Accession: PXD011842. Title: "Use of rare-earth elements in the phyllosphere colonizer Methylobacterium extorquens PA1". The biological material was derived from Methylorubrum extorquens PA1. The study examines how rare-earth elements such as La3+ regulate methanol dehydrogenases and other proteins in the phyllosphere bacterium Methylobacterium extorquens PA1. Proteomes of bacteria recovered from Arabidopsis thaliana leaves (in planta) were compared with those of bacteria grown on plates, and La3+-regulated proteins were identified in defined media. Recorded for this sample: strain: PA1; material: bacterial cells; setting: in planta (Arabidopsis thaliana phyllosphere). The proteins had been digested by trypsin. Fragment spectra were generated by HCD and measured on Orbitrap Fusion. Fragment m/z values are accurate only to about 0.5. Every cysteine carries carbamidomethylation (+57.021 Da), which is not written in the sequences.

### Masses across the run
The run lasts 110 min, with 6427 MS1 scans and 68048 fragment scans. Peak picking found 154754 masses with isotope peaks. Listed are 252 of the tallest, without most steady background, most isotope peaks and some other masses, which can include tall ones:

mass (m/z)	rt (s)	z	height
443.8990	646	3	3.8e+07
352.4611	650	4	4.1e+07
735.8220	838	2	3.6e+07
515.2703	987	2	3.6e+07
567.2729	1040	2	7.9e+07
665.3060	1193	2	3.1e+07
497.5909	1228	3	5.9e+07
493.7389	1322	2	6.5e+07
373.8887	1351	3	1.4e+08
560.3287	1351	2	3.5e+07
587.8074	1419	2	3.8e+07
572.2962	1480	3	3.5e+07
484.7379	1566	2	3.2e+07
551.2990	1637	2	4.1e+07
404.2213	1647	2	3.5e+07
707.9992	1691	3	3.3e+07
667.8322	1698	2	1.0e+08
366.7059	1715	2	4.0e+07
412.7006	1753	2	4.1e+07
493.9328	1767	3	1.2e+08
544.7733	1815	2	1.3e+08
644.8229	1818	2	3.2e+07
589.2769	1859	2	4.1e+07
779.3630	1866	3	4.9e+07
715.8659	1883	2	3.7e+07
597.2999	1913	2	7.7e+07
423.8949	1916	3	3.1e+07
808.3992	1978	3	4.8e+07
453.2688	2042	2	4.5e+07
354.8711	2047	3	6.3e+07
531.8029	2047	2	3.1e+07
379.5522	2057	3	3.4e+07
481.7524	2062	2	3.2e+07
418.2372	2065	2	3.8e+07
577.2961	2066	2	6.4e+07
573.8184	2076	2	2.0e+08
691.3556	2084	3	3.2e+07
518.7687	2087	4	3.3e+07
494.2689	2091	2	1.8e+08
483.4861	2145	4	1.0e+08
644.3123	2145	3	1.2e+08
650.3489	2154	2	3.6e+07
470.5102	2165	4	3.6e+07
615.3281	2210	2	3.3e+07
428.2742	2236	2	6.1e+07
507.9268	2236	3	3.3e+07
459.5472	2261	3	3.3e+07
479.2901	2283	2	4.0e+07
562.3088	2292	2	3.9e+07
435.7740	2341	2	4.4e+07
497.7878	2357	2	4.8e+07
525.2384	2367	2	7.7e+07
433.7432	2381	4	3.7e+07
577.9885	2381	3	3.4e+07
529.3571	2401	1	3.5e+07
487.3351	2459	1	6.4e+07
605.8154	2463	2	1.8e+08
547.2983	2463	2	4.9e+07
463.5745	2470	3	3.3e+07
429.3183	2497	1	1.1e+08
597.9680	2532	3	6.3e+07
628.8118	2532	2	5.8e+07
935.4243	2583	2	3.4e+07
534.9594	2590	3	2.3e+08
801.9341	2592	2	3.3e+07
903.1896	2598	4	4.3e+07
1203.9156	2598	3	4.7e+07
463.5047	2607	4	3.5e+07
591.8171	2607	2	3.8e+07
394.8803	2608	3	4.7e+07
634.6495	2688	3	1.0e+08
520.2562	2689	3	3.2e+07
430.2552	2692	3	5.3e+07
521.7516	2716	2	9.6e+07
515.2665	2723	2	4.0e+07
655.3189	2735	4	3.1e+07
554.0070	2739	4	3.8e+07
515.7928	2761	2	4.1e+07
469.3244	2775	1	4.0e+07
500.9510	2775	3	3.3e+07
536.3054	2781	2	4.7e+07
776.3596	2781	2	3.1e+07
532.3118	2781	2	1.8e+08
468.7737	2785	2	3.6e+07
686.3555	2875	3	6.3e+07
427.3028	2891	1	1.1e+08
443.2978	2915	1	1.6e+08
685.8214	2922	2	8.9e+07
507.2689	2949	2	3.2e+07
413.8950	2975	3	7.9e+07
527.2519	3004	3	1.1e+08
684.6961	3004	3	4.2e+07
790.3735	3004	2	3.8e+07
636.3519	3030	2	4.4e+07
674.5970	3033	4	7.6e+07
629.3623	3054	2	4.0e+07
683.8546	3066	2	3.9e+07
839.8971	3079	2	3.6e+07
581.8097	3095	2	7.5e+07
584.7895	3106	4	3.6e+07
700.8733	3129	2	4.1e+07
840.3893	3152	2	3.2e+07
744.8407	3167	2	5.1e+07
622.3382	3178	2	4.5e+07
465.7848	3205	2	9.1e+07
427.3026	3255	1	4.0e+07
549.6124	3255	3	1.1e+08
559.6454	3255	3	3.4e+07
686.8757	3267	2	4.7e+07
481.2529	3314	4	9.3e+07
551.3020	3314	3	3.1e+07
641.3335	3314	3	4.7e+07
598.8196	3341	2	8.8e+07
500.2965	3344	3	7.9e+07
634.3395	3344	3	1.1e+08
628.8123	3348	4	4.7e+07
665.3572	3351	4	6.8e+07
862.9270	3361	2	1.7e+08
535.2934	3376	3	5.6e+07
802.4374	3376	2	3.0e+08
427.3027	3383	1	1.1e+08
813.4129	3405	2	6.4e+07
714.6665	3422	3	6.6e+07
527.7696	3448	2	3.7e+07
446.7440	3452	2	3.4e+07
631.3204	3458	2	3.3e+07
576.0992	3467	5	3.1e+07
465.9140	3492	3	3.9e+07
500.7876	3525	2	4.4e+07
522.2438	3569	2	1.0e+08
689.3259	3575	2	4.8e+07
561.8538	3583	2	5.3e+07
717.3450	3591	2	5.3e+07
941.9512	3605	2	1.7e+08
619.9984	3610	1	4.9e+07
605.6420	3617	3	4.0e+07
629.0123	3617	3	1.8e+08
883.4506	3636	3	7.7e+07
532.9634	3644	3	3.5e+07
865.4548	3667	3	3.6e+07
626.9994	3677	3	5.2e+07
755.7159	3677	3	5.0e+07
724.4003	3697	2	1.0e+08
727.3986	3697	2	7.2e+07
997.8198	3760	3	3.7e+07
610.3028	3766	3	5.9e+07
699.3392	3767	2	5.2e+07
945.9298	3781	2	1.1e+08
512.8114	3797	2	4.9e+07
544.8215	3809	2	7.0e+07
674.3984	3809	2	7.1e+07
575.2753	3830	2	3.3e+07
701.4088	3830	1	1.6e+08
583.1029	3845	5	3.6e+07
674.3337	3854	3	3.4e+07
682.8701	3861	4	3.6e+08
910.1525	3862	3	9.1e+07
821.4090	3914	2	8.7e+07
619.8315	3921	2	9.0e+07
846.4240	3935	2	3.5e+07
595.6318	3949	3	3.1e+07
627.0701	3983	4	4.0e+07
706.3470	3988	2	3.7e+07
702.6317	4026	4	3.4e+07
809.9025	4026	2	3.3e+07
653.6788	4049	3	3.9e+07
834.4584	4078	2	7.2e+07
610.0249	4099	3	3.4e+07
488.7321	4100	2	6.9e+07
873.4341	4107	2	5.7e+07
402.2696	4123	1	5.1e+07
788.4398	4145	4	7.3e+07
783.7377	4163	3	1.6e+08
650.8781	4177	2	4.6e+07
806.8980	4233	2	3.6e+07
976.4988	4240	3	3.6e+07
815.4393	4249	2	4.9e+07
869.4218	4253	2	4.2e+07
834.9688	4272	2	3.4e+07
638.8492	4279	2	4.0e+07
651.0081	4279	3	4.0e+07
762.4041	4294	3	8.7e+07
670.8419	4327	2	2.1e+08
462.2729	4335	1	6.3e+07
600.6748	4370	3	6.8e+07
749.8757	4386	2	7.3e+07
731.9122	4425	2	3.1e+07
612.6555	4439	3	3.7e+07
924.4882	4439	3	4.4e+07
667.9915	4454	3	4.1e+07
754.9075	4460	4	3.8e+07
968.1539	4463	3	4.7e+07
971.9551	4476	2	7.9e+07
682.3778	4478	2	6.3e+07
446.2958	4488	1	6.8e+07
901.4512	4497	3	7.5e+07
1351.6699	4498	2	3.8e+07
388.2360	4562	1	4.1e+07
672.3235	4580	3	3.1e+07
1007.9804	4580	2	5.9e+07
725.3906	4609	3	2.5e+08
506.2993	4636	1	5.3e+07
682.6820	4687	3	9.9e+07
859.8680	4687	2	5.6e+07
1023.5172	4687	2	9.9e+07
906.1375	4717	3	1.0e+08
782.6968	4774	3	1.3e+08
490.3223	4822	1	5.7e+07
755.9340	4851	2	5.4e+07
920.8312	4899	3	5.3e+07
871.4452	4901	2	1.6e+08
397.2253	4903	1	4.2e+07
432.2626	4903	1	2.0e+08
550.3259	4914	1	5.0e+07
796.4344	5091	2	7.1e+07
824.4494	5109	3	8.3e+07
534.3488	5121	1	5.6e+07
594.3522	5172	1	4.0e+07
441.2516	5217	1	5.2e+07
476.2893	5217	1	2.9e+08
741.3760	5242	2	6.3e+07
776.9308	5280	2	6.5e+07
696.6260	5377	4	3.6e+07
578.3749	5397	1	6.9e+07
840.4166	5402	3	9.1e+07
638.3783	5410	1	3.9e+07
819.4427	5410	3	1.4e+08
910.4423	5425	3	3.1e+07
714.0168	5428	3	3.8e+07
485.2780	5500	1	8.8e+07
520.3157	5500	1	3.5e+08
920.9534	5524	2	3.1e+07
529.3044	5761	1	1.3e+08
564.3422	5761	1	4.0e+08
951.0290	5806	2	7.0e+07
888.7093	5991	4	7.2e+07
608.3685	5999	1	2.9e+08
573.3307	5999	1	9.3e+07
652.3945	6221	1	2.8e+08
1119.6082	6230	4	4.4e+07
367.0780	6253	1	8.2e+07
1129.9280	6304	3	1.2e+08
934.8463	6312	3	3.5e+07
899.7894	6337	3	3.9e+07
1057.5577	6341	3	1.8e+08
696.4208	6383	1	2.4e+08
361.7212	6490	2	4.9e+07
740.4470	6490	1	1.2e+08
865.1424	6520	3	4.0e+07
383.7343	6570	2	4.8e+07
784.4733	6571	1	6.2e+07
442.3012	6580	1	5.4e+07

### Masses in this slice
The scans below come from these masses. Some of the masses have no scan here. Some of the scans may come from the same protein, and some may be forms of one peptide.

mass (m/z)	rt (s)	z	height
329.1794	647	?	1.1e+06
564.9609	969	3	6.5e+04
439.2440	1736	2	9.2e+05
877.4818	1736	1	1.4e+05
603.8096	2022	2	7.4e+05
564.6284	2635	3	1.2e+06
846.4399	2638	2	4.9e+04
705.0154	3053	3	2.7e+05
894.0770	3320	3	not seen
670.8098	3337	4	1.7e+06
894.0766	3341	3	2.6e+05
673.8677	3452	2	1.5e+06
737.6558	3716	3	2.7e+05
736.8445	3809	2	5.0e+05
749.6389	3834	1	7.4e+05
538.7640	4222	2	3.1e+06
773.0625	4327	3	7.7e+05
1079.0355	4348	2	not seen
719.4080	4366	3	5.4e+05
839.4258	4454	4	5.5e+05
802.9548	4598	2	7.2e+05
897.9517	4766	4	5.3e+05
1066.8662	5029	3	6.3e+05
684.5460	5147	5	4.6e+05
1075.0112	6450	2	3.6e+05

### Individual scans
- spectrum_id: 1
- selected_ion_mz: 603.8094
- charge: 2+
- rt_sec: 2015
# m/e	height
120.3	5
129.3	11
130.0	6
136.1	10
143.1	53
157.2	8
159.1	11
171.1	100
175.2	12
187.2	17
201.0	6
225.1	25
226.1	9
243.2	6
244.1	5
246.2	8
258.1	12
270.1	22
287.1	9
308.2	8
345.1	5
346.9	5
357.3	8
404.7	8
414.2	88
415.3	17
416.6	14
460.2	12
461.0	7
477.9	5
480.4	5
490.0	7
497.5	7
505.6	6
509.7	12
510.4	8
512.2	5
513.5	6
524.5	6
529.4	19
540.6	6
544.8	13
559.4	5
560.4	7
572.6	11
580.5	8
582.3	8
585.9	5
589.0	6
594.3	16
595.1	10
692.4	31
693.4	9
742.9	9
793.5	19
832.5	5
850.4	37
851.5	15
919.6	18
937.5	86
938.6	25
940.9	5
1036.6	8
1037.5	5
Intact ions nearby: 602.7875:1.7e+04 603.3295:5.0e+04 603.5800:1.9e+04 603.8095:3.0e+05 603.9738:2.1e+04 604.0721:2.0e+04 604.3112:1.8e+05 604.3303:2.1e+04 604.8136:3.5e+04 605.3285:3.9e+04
Labelled peaks:
175.2: y1 +R
246.2: y2 +A
529.4: y5 +DPA
692.4: y6 +Y
346.9: y6^2
850.4: y8 +GT
937.5: y9 +S
1036.6: y10 +V
171.1: b2 +VA
270.1: b3 +V
357.3: b4 +S
157.2: y1-18
512.2: y5-17
832.5: y8-18
919.6: y9-18
497.5: b6-18
143.1: a2
414.2: y4 or b5
793.5: y7 or b8
136.1: imm. Y
693.4: y6+i
851.5: y8+i
938.6: y9+i
1037.5: y10+i
Candidate sequences:
1) VAVSGTYDPAAR: high
Source protein: Aminopeptidase N (Mchl_0476, B7L0D4, Methylorubrum extorquens)

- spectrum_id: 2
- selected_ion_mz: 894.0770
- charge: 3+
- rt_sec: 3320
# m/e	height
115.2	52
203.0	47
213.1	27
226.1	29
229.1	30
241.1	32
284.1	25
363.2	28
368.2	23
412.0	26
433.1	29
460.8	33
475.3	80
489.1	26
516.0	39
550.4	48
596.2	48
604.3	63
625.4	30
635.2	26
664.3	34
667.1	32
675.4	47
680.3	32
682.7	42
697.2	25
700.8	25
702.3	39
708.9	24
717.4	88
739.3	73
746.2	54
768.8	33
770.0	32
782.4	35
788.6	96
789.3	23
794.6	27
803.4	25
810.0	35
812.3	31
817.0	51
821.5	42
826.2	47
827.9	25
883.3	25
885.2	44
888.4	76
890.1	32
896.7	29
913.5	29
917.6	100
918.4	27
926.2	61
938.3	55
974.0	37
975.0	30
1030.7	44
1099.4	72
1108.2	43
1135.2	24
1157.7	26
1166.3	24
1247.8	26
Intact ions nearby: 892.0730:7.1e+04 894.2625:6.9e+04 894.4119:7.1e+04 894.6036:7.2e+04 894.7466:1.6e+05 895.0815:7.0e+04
Labelled peaks:
489.1: y4
604.3: y5 +D
717.4: y6 +L
788.6: y7 +A
917.6: y8 +E
1030.7: y9 +L
516.0: y9^2
913.5: b8
1099.4: b10 +GE
550.4: b10^2
746.2: b13^2 +FDE
826.2: b14^2 +C
708.9: y12-18^2
888.4: p-18^3
918.4: y8+i
Candidate sequences:
1) IAEREQGEGEFDECLEALDDAKR: fairly high
Source protein: Histidine kinase (KEC54_10455, A0AAX3WND9, Methylorubrum extorquens)

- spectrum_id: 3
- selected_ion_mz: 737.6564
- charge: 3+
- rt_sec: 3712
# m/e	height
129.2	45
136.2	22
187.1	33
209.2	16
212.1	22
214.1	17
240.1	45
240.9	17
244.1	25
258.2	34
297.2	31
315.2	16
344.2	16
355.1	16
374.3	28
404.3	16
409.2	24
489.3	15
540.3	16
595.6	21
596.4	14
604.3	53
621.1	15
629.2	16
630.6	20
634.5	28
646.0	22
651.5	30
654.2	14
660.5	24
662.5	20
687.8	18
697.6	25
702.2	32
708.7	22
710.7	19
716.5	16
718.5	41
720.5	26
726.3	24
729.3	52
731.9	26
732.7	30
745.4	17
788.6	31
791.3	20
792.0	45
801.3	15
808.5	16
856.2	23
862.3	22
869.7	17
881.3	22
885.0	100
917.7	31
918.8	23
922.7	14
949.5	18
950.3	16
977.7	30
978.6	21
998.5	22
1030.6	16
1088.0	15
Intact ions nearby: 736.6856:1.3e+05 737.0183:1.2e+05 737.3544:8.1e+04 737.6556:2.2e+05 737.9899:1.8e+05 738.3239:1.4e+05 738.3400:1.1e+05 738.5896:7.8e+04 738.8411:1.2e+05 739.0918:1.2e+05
Relative to scan 2, the neutral mass is about 469.26 Da lighter. Shared peaks include scan 2's y4, y5, y7, y8 and y9.
Labelled peaks:
374.3: y3 +AKR
489.3: y4 +D
604.3: y5 +D
788.6: y7 +AL
917.7: y8 +E
1030.6: y9 +L
660.5: y11^2 +EC
856.2: y14^2 +EFD
977.7: y17^2 +GEG
258.2: b2 +EQ
315.2: b3 +G
240.1: b2-18
297.2: b3-18
731.9: p-18^3
918.8: y8+i
Candidate sequences:
1) EQGEGEFDECLEALDDAKR: high
Source protein: Histidine kinase (KEC54_10455, A0AAX3WND9, Methylorubrum extorquens)

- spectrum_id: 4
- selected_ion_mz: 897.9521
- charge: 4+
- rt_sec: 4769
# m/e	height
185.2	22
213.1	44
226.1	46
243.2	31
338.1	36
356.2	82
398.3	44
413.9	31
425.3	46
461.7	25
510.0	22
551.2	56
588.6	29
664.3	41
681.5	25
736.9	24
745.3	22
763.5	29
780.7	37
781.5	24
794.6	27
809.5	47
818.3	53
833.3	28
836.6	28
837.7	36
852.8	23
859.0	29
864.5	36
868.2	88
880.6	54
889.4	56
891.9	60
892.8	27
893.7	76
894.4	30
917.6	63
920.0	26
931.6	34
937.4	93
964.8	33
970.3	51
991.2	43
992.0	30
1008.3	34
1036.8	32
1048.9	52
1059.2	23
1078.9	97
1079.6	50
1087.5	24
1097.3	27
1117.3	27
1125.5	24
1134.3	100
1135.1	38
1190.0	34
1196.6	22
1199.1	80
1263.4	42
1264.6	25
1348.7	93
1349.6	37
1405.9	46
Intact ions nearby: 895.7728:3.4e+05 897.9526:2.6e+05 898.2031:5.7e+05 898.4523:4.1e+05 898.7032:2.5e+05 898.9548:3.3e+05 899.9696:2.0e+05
Labelled peaks:
338.1: y2 +YR
794.6: y7
1036.8: y9 +EL
917.6: y16^2
991.2: y17^2 +F
1048.9: y18^2 +D
1134.3: y20^2 +GN
1263.4: y22^2 +EE
880.6: y23^3 +N
1348.7: y24^2 +G
937.4: y25^3 +L
970.3: y26^3 +V
243.2: b2 +QN
356.2: b3 +L
681.5: b6 +PDL
836.6: y22-18^3
763.5: b7-17
1125.5: y20-17^2 or y20-18^2
Candidate sequences:
1) QNLPDLVLGNEEGNDFVVENKDIELEAGKAYR: high
Source protein: Copper-binding protein (KEC54_10450, A0AAX3WNX9, Methylorubrum extorquens)

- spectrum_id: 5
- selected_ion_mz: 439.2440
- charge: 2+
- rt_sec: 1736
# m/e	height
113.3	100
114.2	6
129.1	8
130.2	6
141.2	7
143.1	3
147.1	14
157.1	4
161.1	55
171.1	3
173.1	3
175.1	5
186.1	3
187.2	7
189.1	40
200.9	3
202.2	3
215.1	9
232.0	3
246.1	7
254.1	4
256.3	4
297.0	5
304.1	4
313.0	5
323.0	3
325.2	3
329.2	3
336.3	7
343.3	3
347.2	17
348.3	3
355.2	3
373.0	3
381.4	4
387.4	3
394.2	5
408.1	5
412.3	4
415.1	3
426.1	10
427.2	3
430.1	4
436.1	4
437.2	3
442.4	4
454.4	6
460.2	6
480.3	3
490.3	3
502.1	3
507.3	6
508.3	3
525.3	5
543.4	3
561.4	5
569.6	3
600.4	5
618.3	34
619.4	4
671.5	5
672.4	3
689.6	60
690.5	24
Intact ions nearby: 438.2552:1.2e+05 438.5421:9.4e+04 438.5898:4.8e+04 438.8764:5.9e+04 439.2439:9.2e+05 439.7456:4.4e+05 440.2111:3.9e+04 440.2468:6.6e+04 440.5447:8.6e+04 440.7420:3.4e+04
Labelled peaks:
147.1: y1 +K
246.1: y2 +V
347.2: y3 +T
460.2: y4 +I
561.4: y5 +T
618.3: y6 +G
689.6: y7 +A
189.1: b2 +GM
329.2: y3-18
171.1: b2-18
161.1: a2
232.0: a3
619.4: y6+i
690.5: y7+i
Candidate sequences:
1) GMAGTITVK: high
Source protein: Copper-binding protein (KEC54_10450, A0AAX3WNX9, Methylorubrum extorquens)

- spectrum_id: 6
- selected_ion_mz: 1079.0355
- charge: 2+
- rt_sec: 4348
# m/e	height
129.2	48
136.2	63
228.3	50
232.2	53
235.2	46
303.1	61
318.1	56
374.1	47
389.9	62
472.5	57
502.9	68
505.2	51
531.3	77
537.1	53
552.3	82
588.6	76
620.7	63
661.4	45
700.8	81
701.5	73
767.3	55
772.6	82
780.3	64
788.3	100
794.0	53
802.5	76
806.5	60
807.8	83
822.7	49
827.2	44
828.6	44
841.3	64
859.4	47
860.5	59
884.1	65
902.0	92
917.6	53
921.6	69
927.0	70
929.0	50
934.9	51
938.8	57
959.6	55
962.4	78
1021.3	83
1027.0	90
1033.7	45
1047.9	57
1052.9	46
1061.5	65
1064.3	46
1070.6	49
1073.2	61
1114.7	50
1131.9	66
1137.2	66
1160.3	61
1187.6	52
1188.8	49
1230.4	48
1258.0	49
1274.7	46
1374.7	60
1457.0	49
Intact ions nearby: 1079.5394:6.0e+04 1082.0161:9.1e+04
Labelled peaks:
232.2: y2 +GR
303.1: y3 +A
374.1: y4 +A
588.6: y6 +DV
701.5: y7 +I
772.6: y8 +A
859.4: y9 +S
1187.6: y12 +NDV
1274.7: y13 +S
794.0: y16^2 +NVV
235.2: b2 +YA
552.3: b5-18
1188.8: y12+i
Candidate sequences:
1) YAYTANVVSNDVSAIDVAAGR with an M+1 precursor: high
Source protein: 40-residue YVTN family beta-propeller repeat protein (BK022_17700, A0A1S1P1U3, Methylorubrum extorquens)

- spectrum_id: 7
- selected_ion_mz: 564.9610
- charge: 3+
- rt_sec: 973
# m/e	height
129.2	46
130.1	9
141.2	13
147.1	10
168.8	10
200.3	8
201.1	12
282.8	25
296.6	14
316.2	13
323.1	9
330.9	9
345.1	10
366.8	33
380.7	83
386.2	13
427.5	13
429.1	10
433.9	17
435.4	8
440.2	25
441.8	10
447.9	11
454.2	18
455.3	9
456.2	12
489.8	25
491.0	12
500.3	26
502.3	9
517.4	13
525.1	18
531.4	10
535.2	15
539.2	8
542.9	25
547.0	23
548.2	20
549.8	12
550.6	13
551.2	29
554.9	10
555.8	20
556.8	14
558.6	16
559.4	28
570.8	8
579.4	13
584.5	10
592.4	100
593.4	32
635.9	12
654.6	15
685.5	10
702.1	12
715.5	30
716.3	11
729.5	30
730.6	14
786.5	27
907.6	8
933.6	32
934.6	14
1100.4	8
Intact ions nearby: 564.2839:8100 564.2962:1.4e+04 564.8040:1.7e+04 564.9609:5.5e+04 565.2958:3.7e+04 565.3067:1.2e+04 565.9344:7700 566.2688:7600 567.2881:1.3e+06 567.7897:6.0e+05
Labelled peaks:
386.2: y3 +PNR
500.3: y4 +N
715.5: y6 +NT
786.5: y7 +A
933.6: y8 +F
592.4: b5
380.7: b7^2 +PA
907.6: b8 +F
454.2: b8^2
489.8: b9^2 +A
547.0: b10^2 +N
654.6: b12^2 +TN
129.2: a1
593.4: b5+i
716.3: y6+i
934.6: y8+i
Candidate sequences:
1) RLQGHPAFANTNPNR: high
Source protein: Aminopeptidase N (Mchl_0476, B7L0D4, Methylorubrum extorquens)

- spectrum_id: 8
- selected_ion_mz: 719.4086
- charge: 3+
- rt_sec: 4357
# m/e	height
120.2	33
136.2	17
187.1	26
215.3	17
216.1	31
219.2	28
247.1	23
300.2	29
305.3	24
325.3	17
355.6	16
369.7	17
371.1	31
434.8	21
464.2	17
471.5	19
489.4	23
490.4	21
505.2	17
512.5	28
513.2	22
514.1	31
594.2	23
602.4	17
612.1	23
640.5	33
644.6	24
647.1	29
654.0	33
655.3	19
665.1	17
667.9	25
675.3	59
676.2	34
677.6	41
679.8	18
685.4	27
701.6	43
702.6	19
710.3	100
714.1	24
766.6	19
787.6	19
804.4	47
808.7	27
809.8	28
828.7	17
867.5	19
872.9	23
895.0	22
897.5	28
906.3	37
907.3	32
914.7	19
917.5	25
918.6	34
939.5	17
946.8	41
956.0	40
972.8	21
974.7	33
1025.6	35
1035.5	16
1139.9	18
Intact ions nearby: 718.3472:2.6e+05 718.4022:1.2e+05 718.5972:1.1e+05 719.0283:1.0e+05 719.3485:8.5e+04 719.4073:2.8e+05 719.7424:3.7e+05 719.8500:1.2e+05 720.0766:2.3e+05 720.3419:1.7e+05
Labelled peaks:
305.3: y3 +TGK
489.4: y5 +IA
675.3: y7 +GE
804.4: y8 +E
917.5: y9 +L
906.3: y18^2
956.0: y19^2 +V
247.1: b2 +VF
897.5: b8
1025.6: b10 +AG
513.2: b10^2
187.1: y2-17
667.9: b13-18^2
219.2: a2
120.2: imm. F
676.2: y7+i
Candidate sequences:
1) VFVLRPNAAGLTLEGEIATGK: fairly high
Source protein: 40-residue YVTN family beta-propeller repeat protein (BK022_17700, A0A1S1P1U3, Methylorubrum extorquens)

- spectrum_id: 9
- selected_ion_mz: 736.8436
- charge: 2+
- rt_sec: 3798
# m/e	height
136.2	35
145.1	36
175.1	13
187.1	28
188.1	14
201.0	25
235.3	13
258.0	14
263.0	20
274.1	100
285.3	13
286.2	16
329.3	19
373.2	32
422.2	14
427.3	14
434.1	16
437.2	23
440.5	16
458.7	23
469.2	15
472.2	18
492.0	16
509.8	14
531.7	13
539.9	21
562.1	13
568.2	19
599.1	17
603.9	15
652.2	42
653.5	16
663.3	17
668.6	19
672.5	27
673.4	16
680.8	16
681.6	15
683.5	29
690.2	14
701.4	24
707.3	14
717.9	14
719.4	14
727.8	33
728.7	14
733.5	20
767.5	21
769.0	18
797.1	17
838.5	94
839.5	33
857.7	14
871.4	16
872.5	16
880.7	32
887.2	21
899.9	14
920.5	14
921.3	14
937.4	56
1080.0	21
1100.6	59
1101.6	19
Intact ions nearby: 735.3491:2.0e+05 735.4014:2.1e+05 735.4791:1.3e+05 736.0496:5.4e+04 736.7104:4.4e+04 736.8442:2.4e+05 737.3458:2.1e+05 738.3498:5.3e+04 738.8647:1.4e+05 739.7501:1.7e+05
Labelled peaks:
175.1: y1 +R
652.2: y5
838.5: y7 +AD
937.4: y8 +V
1100.6: y9 +Y
145.1: b2 +SG
274.1: b3 +E
373.2: b4 +V
286.2: y3-17
727.8: p-18^2
136.2: imm. Y
839.5: y7+i
1101.6: y9+i
Candidate sequences:
1) SGEVYVADWYGAR: high
Source protein: 40-residue YVTN family beta-propeller repeat protein (BK022_17700, A0A1S1P1U3, Methylorubrum extorquens)

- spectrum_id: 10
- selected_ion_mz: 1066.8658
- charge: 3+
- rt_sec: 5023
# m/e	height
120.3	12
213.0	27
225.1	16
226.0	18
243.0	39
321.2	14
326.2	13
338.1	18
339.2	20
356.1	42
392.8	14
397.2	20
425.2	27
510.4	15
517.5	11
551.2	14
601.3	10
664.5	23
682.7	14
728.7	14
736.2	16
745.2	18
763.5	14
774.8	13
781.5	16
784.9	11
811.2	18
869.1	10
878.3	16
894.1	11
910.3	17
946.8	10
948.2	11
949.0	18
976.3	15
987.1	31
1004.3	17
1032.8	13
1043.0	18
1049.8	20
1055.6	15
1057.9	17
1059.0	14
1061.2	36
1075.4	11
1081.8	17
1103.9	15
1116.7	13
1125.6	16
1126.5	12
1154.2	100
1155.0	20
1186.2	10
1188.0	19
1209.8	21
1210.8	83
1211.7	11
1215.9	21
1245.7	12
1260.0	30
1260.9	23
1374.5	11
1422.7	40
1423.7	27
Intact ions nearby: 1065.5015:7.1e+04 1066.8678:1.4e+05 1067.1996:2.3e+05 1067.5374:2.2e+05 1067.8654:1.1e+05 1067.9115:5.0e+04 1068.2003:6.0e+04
Labelled peaks:
517.5: y5
1116.7: y10
1245.7: y11 +E
1260.0: y23^2
1422.7: y26^2 +PDL
243.0: b2 +QN
356.1: b3 +L
878.3: b16^2
225.1: b2-18
226.0: b2-17
338.1: b3-18
339.2: b3-17
551.2: b5-17
425.2: a4
763.5: b7-17 or y21-18^3
910.3: y16^2 or y25-18^3
1061.2: p-18^3
120.3: imm. F
Candidate sequences:
1) QNLPDLVLGNEEGNDFVVENKDIELEAGK: fairly high
Source protein: Copper-binding protein (KEC54_10450, A0AAX3WNX9, Methylorubrum extorquens)

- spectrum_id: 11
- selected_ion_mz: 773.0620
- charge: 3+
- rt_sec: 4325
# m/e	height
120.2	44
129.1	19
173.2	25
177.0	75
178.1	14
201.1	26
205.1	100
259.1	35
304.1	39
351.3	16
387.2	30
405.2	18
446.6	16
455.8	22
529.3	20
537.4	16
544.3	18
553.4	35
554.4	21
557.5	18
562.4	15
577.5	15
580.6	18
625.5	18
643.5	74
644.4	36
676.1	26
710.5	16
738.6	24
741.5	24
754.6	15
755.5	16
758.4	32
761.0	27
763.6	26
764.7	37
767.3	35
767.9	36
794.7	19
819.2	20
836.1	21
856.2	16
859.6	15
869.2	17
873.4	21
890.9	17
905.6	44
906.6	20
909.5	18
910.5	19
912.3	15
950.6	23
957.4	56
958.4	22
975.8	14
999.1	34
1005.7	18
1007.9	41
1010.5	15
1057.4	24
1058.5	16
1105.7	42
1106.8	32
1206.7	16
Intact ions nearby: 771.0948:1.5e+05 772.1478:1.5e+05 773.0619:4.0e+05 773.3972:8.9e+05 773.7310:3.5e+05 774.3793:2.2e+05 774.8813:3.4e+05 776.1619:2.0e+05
Labelled peaks:
643.5: y6
758.4: y7 +D
905.6: y8 +F
1105.7: y10 +TV
553.4: y10^2
710.5: y13^2 +NTV
957.4: y17^2
1007.9: y18^2 +T
1057.4: y19^2 +V
205.1: b2 +GF
304.1: b3 +V
405.2: b4 +T
129.1: y1-18
529.3: y5-17
387.2: b4-18
177.0: a2
557.5: b10^2 or y15^3
767.3: p-18^3
120.2: imm. F
644.4: y6+i
906.6: y8+i
1106.8: y10+i
Candidate sequences:
1) GFVTDQYSNTVTVFDPASLKK: fairly high
Source protein: 40-residue YVTN family beta-propeller repeat protein (BK022_17700, A0A1S1P1U3, Methylorubrum extorquens)

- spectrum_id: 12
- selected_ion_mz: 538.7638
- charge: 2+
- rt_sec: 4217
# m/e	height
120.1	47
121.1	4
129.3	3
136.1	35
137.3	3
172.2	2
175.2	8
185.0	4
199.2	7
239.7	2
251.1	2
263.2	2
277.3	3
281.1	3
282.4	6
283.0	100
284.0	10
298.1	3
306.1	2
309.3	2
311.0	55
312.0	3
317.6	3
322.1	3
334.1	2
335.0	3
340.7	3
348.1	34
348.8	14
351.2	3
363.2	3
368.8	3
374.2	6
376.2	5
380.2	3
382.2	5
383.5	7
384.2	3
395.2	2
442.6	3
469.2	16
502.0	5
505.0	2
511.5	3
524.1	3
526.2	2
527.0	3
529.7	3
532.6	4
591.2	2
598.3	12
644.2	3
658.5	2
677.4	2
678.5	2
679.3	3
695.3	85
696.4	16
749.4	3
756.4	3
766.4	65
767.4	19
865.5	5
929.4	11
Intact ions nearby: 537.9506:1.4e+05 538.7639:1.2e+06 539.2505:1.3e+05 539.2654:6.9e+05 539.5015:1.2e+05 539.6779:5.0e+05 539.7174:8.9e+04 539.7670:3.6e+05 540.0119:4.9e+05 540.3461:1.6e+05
Labelled peaks:
175.2: y1 +R
322.1: y2 +F
469.2: y3 +F
598.3: y4 +E
695.3: y5 +P
348.1: y5^2
766.4: y6 +A
929.4: y7 +Y
311.0: b2 +FY
382.2: b3 +A
749.4: y6-17
283.0: a2
136.1: imm. Y
696.4: y5+i
767.4: y6+i
Candidate sequences:
1) FYAPEFFR: high
Source protein: Copper-binding protein (KEC54_10450, A0AAX3WNX9, Methylorubrum extorquens)

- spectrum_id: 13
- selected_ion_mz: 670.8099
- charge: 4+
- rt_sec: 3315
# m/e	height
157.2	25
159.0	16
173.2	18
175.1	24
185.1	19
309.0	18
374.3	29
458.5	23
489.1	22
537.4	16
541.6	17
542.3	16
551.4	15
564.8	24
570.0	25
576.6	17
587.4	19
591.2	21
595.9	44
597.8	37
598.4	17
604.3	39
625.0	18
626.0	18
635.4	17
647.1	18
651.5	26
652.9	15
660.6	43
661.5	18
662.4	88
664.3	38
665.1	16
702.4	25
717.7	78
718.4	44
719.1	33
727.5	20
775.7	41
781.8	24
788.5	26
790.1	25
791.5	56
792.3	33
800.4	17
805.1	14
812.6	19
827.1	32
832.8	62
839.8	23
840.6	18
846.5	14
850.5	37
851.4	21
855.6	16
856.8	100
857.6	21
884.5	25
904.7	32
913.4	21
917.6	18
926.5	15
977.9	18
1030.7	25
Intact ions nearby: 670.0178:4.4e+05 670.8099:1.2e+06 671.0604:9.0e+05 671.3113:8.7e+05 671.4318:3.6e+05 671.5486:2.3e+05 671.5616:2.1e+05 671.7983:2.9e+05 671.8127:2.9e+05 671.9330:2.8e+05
The same neutral mass as scan 2, at another charge and at about the same time. The peaks in common include that scan's b8, y5, y7, y8 and y9.
Labelled peaks:
175.1: y1 +R
374.3: y3 +AK
604.3: y5 +DD
788.5: y7 +AL
917.6: y8 +E
1030.7: y9 +L
595.9: y10^2 +C
660.6: y11^2 +E
717.7: y12^2 +D
791.5: y13^2 +F
884.5: y15^2 +GE
790.1: y20^3
832.8: y21^3 +E
856.8: y22^3 +A
185.1: b2 +IA
727.5: b6
913.4: b8 +GE
157.2: a2
Candidate sequences:
1) IAEREQGEGEFDECLEALDDAKR: high
Source protein: Histidine kinase (KEC54_10455, A0AAX3WND9, Methylorubrum extorquens)

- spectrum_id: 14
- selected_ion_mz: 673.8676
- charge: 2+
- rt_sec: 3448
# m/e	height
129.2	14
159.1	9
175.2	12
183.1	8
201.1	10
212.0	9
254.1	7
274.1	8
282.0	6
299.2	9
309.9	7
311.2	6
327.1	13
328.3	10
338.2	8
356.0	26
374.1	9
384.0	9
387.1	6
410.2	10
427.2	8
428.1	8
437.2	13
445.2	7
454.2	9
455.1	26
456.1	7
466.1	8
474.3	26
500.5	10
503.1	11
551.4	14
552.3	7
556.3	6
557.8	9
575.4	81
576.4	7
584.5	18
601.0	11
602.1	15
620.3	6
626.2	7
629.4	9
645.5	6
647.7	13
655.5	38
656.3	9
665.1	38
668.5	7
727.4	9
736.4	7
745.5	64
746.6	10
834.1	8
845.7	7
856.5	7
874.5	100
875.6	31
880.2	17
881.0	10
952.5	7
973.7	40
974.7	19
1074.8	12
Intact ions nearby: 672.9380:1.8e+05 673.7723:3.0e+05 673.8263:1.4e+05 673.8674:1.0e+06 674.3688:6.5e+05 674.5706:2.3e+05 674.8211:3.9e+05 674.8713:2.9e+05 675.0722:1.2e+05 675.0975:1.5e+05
Labelled peaks:
175.2: y1 +R
274.1: y2 +V
474.3: y4 +SL
575.4: y5 +T
745.5: y7 +AV
874.5: y8 +E
973.7: y9 +V
1074.8: y10 +T
129.2: b2 +AG
374.1: b5 +SGT
602.1: b7 +VE
856.5: y8-18
356.0: b5-18
455.1: b6-18
655.5: b8-18
445.2: a6
665.1: p-18^2
456.1: b6-18+i
576.4: y5+i
656.3: b8-18+i
746.6: y7+i
875.6: y8+i
974.7: y9+i
Candidate sequences:
1) AGSGTVEAVTSLVR: high
Source protein: Tryptophan synthase alpha chain (trpA, A9VWE9, Methylorubrum extorquens)

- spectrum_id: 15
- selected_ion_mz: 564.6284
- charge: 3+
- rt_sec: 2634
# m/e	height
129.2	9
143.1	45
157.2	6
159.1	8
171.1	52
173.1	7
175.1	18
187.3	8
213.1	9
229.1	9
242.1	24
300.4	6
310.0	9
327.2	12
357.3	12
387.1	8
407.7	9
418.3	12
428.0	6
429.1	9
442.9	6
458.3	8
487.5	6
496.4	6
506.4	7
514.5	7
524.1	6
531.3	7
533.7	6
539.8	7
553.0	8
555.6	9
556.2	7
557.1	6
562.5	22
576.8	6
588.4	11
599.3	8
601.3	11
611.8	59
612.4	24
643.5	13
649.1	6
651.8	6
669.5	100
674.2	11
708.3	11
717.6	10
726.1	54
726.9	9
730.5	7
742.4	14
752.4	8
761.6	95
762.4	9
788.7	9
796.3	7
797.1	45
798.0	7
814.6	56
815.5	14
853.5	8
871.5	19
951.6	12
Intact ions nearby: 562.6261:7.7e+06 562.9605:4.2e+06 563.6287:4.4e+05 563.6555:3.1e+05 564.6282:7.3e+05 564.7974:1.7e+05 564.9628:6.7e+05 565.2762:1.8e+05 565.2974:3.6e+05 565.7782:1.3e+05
Labelled peaks:
175.1: y1 +R
418.3: y4 +AAT
531.3: y5 +I
588.4: y6 +G
814.6: y8 +PE
407.7: y8^2
951.6: y9 +H
562.5: y11^2 +GD
611.8: y12^2 +V
669.5: y13^2 +D
726.1: y14^2 +I
761.6: y15^2 +A
797.1: y16^2 +A
171.1: b2 +VA
242.1: b3 +A
553.0: b11^2
157.2: y1-18
752.4: y15-18^2
143.1: a2
327.2: a4
815.5: y8+i
Candidate sequences:
1) VAAIDVGDHPEGIAATR: high
Source protein: 40-residue YVTN family beta-propeller repeat protein (BK022_17700, A0A1S1P1U3, Methylorubrum extorquens)

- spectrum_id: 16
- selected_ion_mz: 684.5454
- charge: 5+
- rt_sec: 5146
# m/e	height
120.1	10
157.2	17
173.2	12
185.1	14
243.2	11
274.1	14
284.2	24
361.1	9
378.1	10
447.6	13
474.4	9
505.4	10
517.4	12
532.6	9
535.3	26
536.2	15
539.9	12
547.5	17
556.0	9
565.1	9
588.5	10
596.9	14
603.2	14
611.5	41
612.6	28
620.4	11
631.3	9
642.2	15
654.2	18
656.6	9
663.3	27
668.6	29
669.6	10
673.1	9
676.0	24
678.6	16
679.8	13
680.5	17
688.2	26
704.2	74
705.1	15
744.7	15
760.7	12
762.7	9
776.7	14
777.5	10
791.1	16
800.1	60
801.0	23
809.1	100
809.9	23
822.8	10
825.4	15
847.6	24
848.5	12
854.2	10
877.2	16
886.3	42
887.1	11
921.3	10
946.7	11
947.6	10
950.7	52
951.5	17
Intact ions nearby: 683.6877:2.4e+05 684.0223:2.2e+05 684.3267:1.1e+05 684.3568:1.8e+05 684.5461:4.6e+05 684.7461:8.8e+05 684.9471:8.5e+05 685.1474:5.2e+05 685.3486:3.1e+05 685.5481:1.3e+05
Labelled peaks:
535.3: y5
663.3: y6 +K
847.6: y8 +AI
946.7: y9 +V
704.2: y13^2
760.7: y14^2 +I
243.2: b2 +EI
556.0: b11^2
809.1: b15^2
886.3: b17^2 +PG
950.7: b18^2 +E
620.4: b12^2 or a7
120.1: imm. F
848.5: y8+i
Candidate sequences:
1) EIHGGGPPDHLEFDDPGEIAIEFVAIKPGAYK: high
Source protein: Copper-binding protein (KEC54_10450, A0AAX3WNX9, Methylorubrum extorquens)

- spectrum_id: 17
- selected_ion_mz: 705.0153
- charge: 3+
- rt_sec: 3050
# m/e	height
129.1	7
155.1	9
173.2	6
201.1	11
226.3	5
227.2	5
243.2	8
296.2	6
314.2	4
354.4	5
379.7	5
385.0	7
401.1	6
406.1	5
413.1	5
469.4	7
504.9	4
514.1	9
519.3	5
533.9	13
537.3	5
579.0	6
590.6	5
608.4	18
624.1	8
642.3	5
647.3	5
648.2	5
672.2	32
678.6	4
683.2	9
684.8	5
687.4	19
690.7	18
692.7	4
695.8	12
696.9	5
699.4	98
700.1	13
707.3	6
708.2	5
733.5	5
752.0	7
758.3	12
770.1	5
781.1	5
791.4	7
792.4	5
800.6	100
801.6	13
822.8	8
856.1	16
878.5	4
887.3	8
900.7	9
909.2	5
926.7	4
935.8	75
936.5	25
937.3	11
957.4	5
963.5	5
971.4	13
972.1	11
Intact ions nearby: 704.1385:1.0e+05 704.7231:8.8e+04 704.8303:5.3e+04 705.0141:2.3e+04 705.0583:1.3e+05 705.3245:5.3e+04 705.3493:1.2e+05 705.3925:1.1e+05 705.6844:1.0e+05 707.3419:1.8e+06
Labelled peaks:
672.2: y7
971.4: y10 +SPD
608.4: y12^2 +PF
687.4: y14^2 +GT
752.0: y15^2 +E
800.6: y16^2 +P
533.9: y16^3
900.7: y18^2 +AE
201.1: b2 +EA
385.0: b4 +LA
514.1: b5 +E
856.1: y17-18^2
296.2: b3-18
Candidate sequences:
1) EALAEPEGTPFSPDAAAAGRR: fairly high
Source protein: Aminopeptidase N (Mchl_0476, B7L0D4, Methylorubrum extorquens)

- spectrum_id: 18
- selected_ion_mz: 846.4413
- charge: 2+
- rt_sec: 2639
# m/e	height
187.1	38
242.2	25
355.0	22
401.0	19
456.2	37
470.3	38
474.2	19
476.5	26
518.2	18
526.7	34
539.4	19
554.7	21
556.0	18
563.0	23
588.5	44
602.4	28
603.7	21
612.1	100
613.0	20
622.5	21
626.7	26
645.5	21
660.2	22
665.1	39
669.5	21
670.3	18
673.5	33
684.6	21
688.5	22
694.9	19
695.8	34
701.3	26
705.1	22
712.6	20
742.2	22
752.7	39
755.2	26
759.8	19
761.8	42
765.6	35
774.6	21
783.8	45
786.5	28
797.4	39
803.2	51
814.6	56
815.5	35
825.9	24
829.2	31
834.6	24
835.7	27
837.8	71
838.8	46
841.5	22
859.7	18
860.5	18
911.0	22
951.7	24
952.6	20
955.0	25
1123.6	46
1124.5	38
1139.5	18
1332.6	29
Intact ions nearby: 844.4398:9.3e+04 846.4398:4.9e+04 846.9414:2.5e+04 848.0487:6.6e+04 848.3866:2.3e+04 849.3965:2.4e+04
Same neutral mass as scan 15, in a different charge state and at about the same time. Shared peaks include scan 15's b3, y6, y8, y9, y12^2, y13^2 and y15^2.
Labelled peaks:
588.5: y6
814.6: y8 +PE
951.7: y9 +H
476.5: y9^2
1123.6: y11 +GD
612.1: y12^2 +V
669.5: y13^2 +D
761.8: y15^2 +AI
242.2: b3 +VAA
470.3: b5 +ID
673.5: b14^2
860.5: b9-18
837.8: p-18^2
815.5: y8+i
1124.5: y11+i
Candidate sequences:
1) VAAIDVGDHPEGIAATR: high
Source protein: 40-residue YVTN family beta-propeller repeat protein (BK022_17700, A0A1S1P1U3, Methylorubrum extorquens)

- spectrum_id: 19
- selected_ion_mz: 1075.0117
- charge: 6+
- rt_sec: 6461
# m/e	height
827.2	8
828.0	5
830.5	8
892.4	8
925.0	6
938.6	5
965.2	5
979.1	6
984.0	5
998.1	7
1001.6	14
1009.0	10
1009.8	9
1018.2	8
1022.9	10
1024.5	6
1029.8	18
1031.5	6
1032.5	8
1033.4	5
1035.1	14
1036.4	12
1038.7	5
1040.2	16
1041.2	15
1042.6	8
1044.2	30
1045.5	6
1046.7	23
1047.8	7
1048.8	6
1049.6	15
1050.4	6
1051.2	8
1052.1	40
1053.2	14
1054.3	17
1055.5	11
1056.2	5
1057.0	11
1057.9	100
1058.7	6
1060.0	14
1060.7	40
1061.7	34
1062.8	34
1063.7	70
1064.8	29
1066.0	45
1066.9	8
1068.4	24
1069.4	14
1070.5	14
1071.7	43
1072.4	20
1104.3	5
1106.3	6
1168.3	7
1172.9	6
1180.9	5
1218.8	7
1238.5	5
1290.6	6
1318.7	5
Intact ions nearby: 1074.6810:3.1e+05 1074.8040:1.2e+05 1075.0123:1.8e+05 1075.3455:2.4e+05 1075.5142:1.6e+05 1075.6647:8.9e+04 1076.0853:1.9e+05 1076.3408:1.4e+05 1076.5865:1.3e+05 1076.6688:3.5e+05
Labelled peaks: no assignments
Candidate sequences: not identified

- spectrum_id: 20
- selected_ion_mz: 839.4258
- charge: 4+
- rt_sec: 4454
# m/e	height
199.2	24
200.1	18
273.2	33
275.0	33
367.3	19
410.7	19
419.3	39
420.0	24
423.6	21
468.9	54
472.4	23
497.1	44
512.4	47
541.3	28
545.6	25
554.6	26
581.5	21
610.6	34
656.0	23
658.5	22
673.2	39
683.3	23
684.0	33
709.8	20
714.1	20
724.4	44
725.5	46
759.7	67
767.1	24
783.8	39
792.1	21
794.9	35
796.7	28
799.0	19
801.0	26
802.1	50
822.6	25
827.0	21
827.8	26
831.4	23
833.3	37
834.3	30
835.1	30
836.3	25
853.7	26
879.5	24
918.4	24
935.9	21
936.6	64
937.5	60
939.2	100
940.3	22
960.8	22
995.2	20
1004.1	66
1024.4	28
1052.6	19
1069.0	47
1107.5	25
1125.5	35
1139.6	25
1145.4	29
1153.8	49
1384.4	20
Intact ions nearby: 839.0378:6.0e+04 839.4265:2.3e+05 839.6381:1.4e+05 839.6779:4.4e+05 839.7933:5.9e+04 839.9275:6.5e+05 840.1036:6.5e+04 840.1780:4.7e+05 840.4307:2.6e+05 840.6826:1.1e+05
Labelled peaks:
275.0: y3 +AGK
759.7: y7
673.2: y12^2
853.7: y15^2 +DFV
939.2: y17^2 +GN
1125.5: y20^2 +NEE
1153.8: y21^2 +G
1024.4: y28^3
512.4: b4
724.4: b6 +PD
419.3: b7^2 +L
936.6: b8 +V
468.9: b8^2
581.5: a5
835.1: p-18^4
Candidate sequences:
1) RQNLPDLVLGNEEGNDFVVENKDIELEAGK: high
Source protein: Copper-binding protein (KEC54_10450, A0AAX3WNX9, Methylorubrum extorquens)

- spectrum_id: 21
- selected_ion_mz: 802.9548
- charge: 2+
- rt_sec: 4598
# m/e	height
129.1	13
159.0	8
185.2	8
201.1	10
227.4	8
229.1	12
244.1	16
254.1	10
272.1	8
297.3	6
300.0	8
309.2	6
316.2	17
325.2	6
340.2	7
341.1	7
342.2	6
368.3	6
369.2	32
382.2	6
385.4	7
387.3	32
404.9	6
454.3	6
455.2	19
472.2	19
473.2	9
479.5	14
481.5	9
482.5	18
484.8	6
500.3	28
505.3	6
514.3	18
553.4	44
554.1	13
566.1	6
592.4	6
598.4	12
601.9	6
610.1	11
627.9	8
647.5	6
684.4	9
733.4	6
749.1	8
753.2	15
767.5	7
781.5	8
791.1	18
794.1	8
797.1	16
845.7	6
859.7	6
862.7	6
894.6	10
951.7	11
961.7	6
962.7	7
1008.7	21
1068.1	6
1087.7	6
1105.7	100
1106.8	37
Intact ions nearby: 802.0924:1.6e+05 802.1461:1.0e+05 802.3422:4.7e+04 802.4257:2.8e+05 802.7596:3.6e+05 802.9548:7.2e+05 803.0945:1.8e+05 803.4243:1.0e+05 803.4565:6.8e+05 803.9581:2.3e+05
Labelled peaks:
514.3: y5
684.4: y7 +GI
894.6: y9 +PL
951.7: y10 +G
1008.7: y11 +G
1105.7: y12 +P
553.4: y12^2
610.1: y13^2 +L
767.5: y16^2 +SLD
159.0: b2 +AS
272.1: b3 +L
387.3: b4 +D
500.3: b5 +L
129.1: y1-18
340.2: y3-18
341.1: y3-17
1087.7: y12-18
254.1: b3-18
369.2: b4-18
472.2: a5
244.1: y2 or a3
794.1: p-18^2
1106.8: y12+i
Candidate sequences:
1) ASLDLPGGPLGIGVNPK: high
Source protein: 40-residue YVTN family beta-propeller repeat protein (BK022_17700, A0A1S1P1U3, Methylorubrum extorquens)

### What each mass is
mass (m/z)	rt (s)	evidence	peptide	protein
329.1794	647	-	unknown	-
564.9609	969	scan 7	RLQGHPAFANTNPNR	Aminopeptidase N (B7L0D4)
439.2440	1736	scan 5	GMAGTITVK	Copper-binding protein (A0AAX3WNX9)
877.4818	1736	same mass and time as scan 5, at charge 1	GMAGTITVK	Copper-binding protein (A0AAX3WNX9)
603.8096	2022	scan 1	VAVSGTYDPAAR	Aminopeptidase N (B7L0D4)
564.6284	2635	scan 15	VAAIDVGDHPEGIAATR	40-residue YVTN family beta-propeller repeat protein (A0A1S1P1U3)
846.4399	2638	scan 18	VAAIDVGDHPEGIAATR	40-residue YVTN family beta-propeller repeat protein (A0A1S1P1U3)
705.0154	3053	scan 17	EALAEPEGTPFSPDAAAAGRR	Aminopeptidase N (B7L0D4)
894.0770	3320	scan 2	IAEREQGEGEFDECLEALDDAKR	Histidine kinase (A0AAX3WND9)
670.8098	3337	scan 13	IAEREQGEGEFDECLEALDDAKR	Histidine kinase (A0AAX3WND9)
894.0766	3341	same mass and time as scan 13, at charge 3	IAEREQGEGEFDECLEALDDAKR	Histidine kinase (A0AAX3WND9)
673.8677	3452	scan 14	AGSGTVEAVTSLVR	trpA
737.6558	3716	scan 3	EQGEGEFDECLEALDDAKR	Histidine kinase (A0AAX3WND9)
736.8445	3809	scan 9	SGEVYVADWYGAR	40-residue YVTN family beta-propeller repeat protein (A0A1S1P1U3)
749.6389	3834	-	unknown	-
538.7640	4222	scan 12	FYAPEFFR	Copper-binding protein (A0AAX3WNX9)
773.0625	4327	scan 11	GFVTDQYSNTVTVFDPASLKK	40-residue YVTN family beta-propeller repeat protein (A0A1S1P1U3)
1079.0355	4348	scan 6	YAYTANVVSNDVSAIDVAAGR with an M+1 precursor	40-residue YVTN family beta-propeller repeat protein (A0A1S1P1U3)
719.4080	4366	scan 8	VFVLRPNAAGLTLEGEIATGK	40-residue YVTN family beta-propeller repeat protein (A0A1S1P1U3)
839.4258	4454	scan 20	RQNLPDLVLGNEEGNDFVVENKDIELEAGK	Copper-binding protein (A0AAX3WNX9)
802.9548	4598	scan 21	ASLDLPGGPLGIGVNPK	40-residue YVTN family beta-propeller repeat protein (A0A1S1P1U3)
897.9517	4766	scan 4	QNLPDLVLGNEEGNDFVVENKDIELEAGKAYR	Copper-binding protein (A0AAX3WNX9)
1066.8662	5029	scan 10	QNLPDLVLGNEEGNDFVVENKDIELEAGK	Copper-binding protein (A0AAX3WNX9)
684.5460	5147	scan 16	EIHGGGPPDHLEFDDPGEIAIEFVAIKPGAYK	Copper-binding protein (A0AAX3WNX9)
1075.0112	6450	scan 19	unknown	-

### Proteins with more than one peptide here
- Scans 1, 7 and 17: 3 peptides of Aminopeptidase N (Mchl_0476, B7L0D4, Methylorubrum extorquens). These scans cover residues 455-466, 665-685 and 774-788 of its 878 residues.
- Scans 2, 3 and 13: 2 peptides of Histidine kinase (KEC54_10455, A0AAX3WND9, Methylorubrum extorquens). These scans cover residues 66-88 of its 92 residues.
- Scans 4, 5, 10, 12, 16 and 20: 6 peptides of Copper-binding protein (KEC54_10450, A0AAX3WNX9, Methylorubrum extorquens). These scans cover residues 30-62, 75-82, 95-126 and 136-144 of its 144 residues.
- Scans 6, 8, 9, 11, 15, 18 and 21: 6 peptides of 40-residue YVTN family beta-propeller repeat protein (BK022_17700, A0A1S1P1U3, Methylorubrum extorquens). These scans cover residues 82-132, 187-207 and 228-265 of its 308 residues.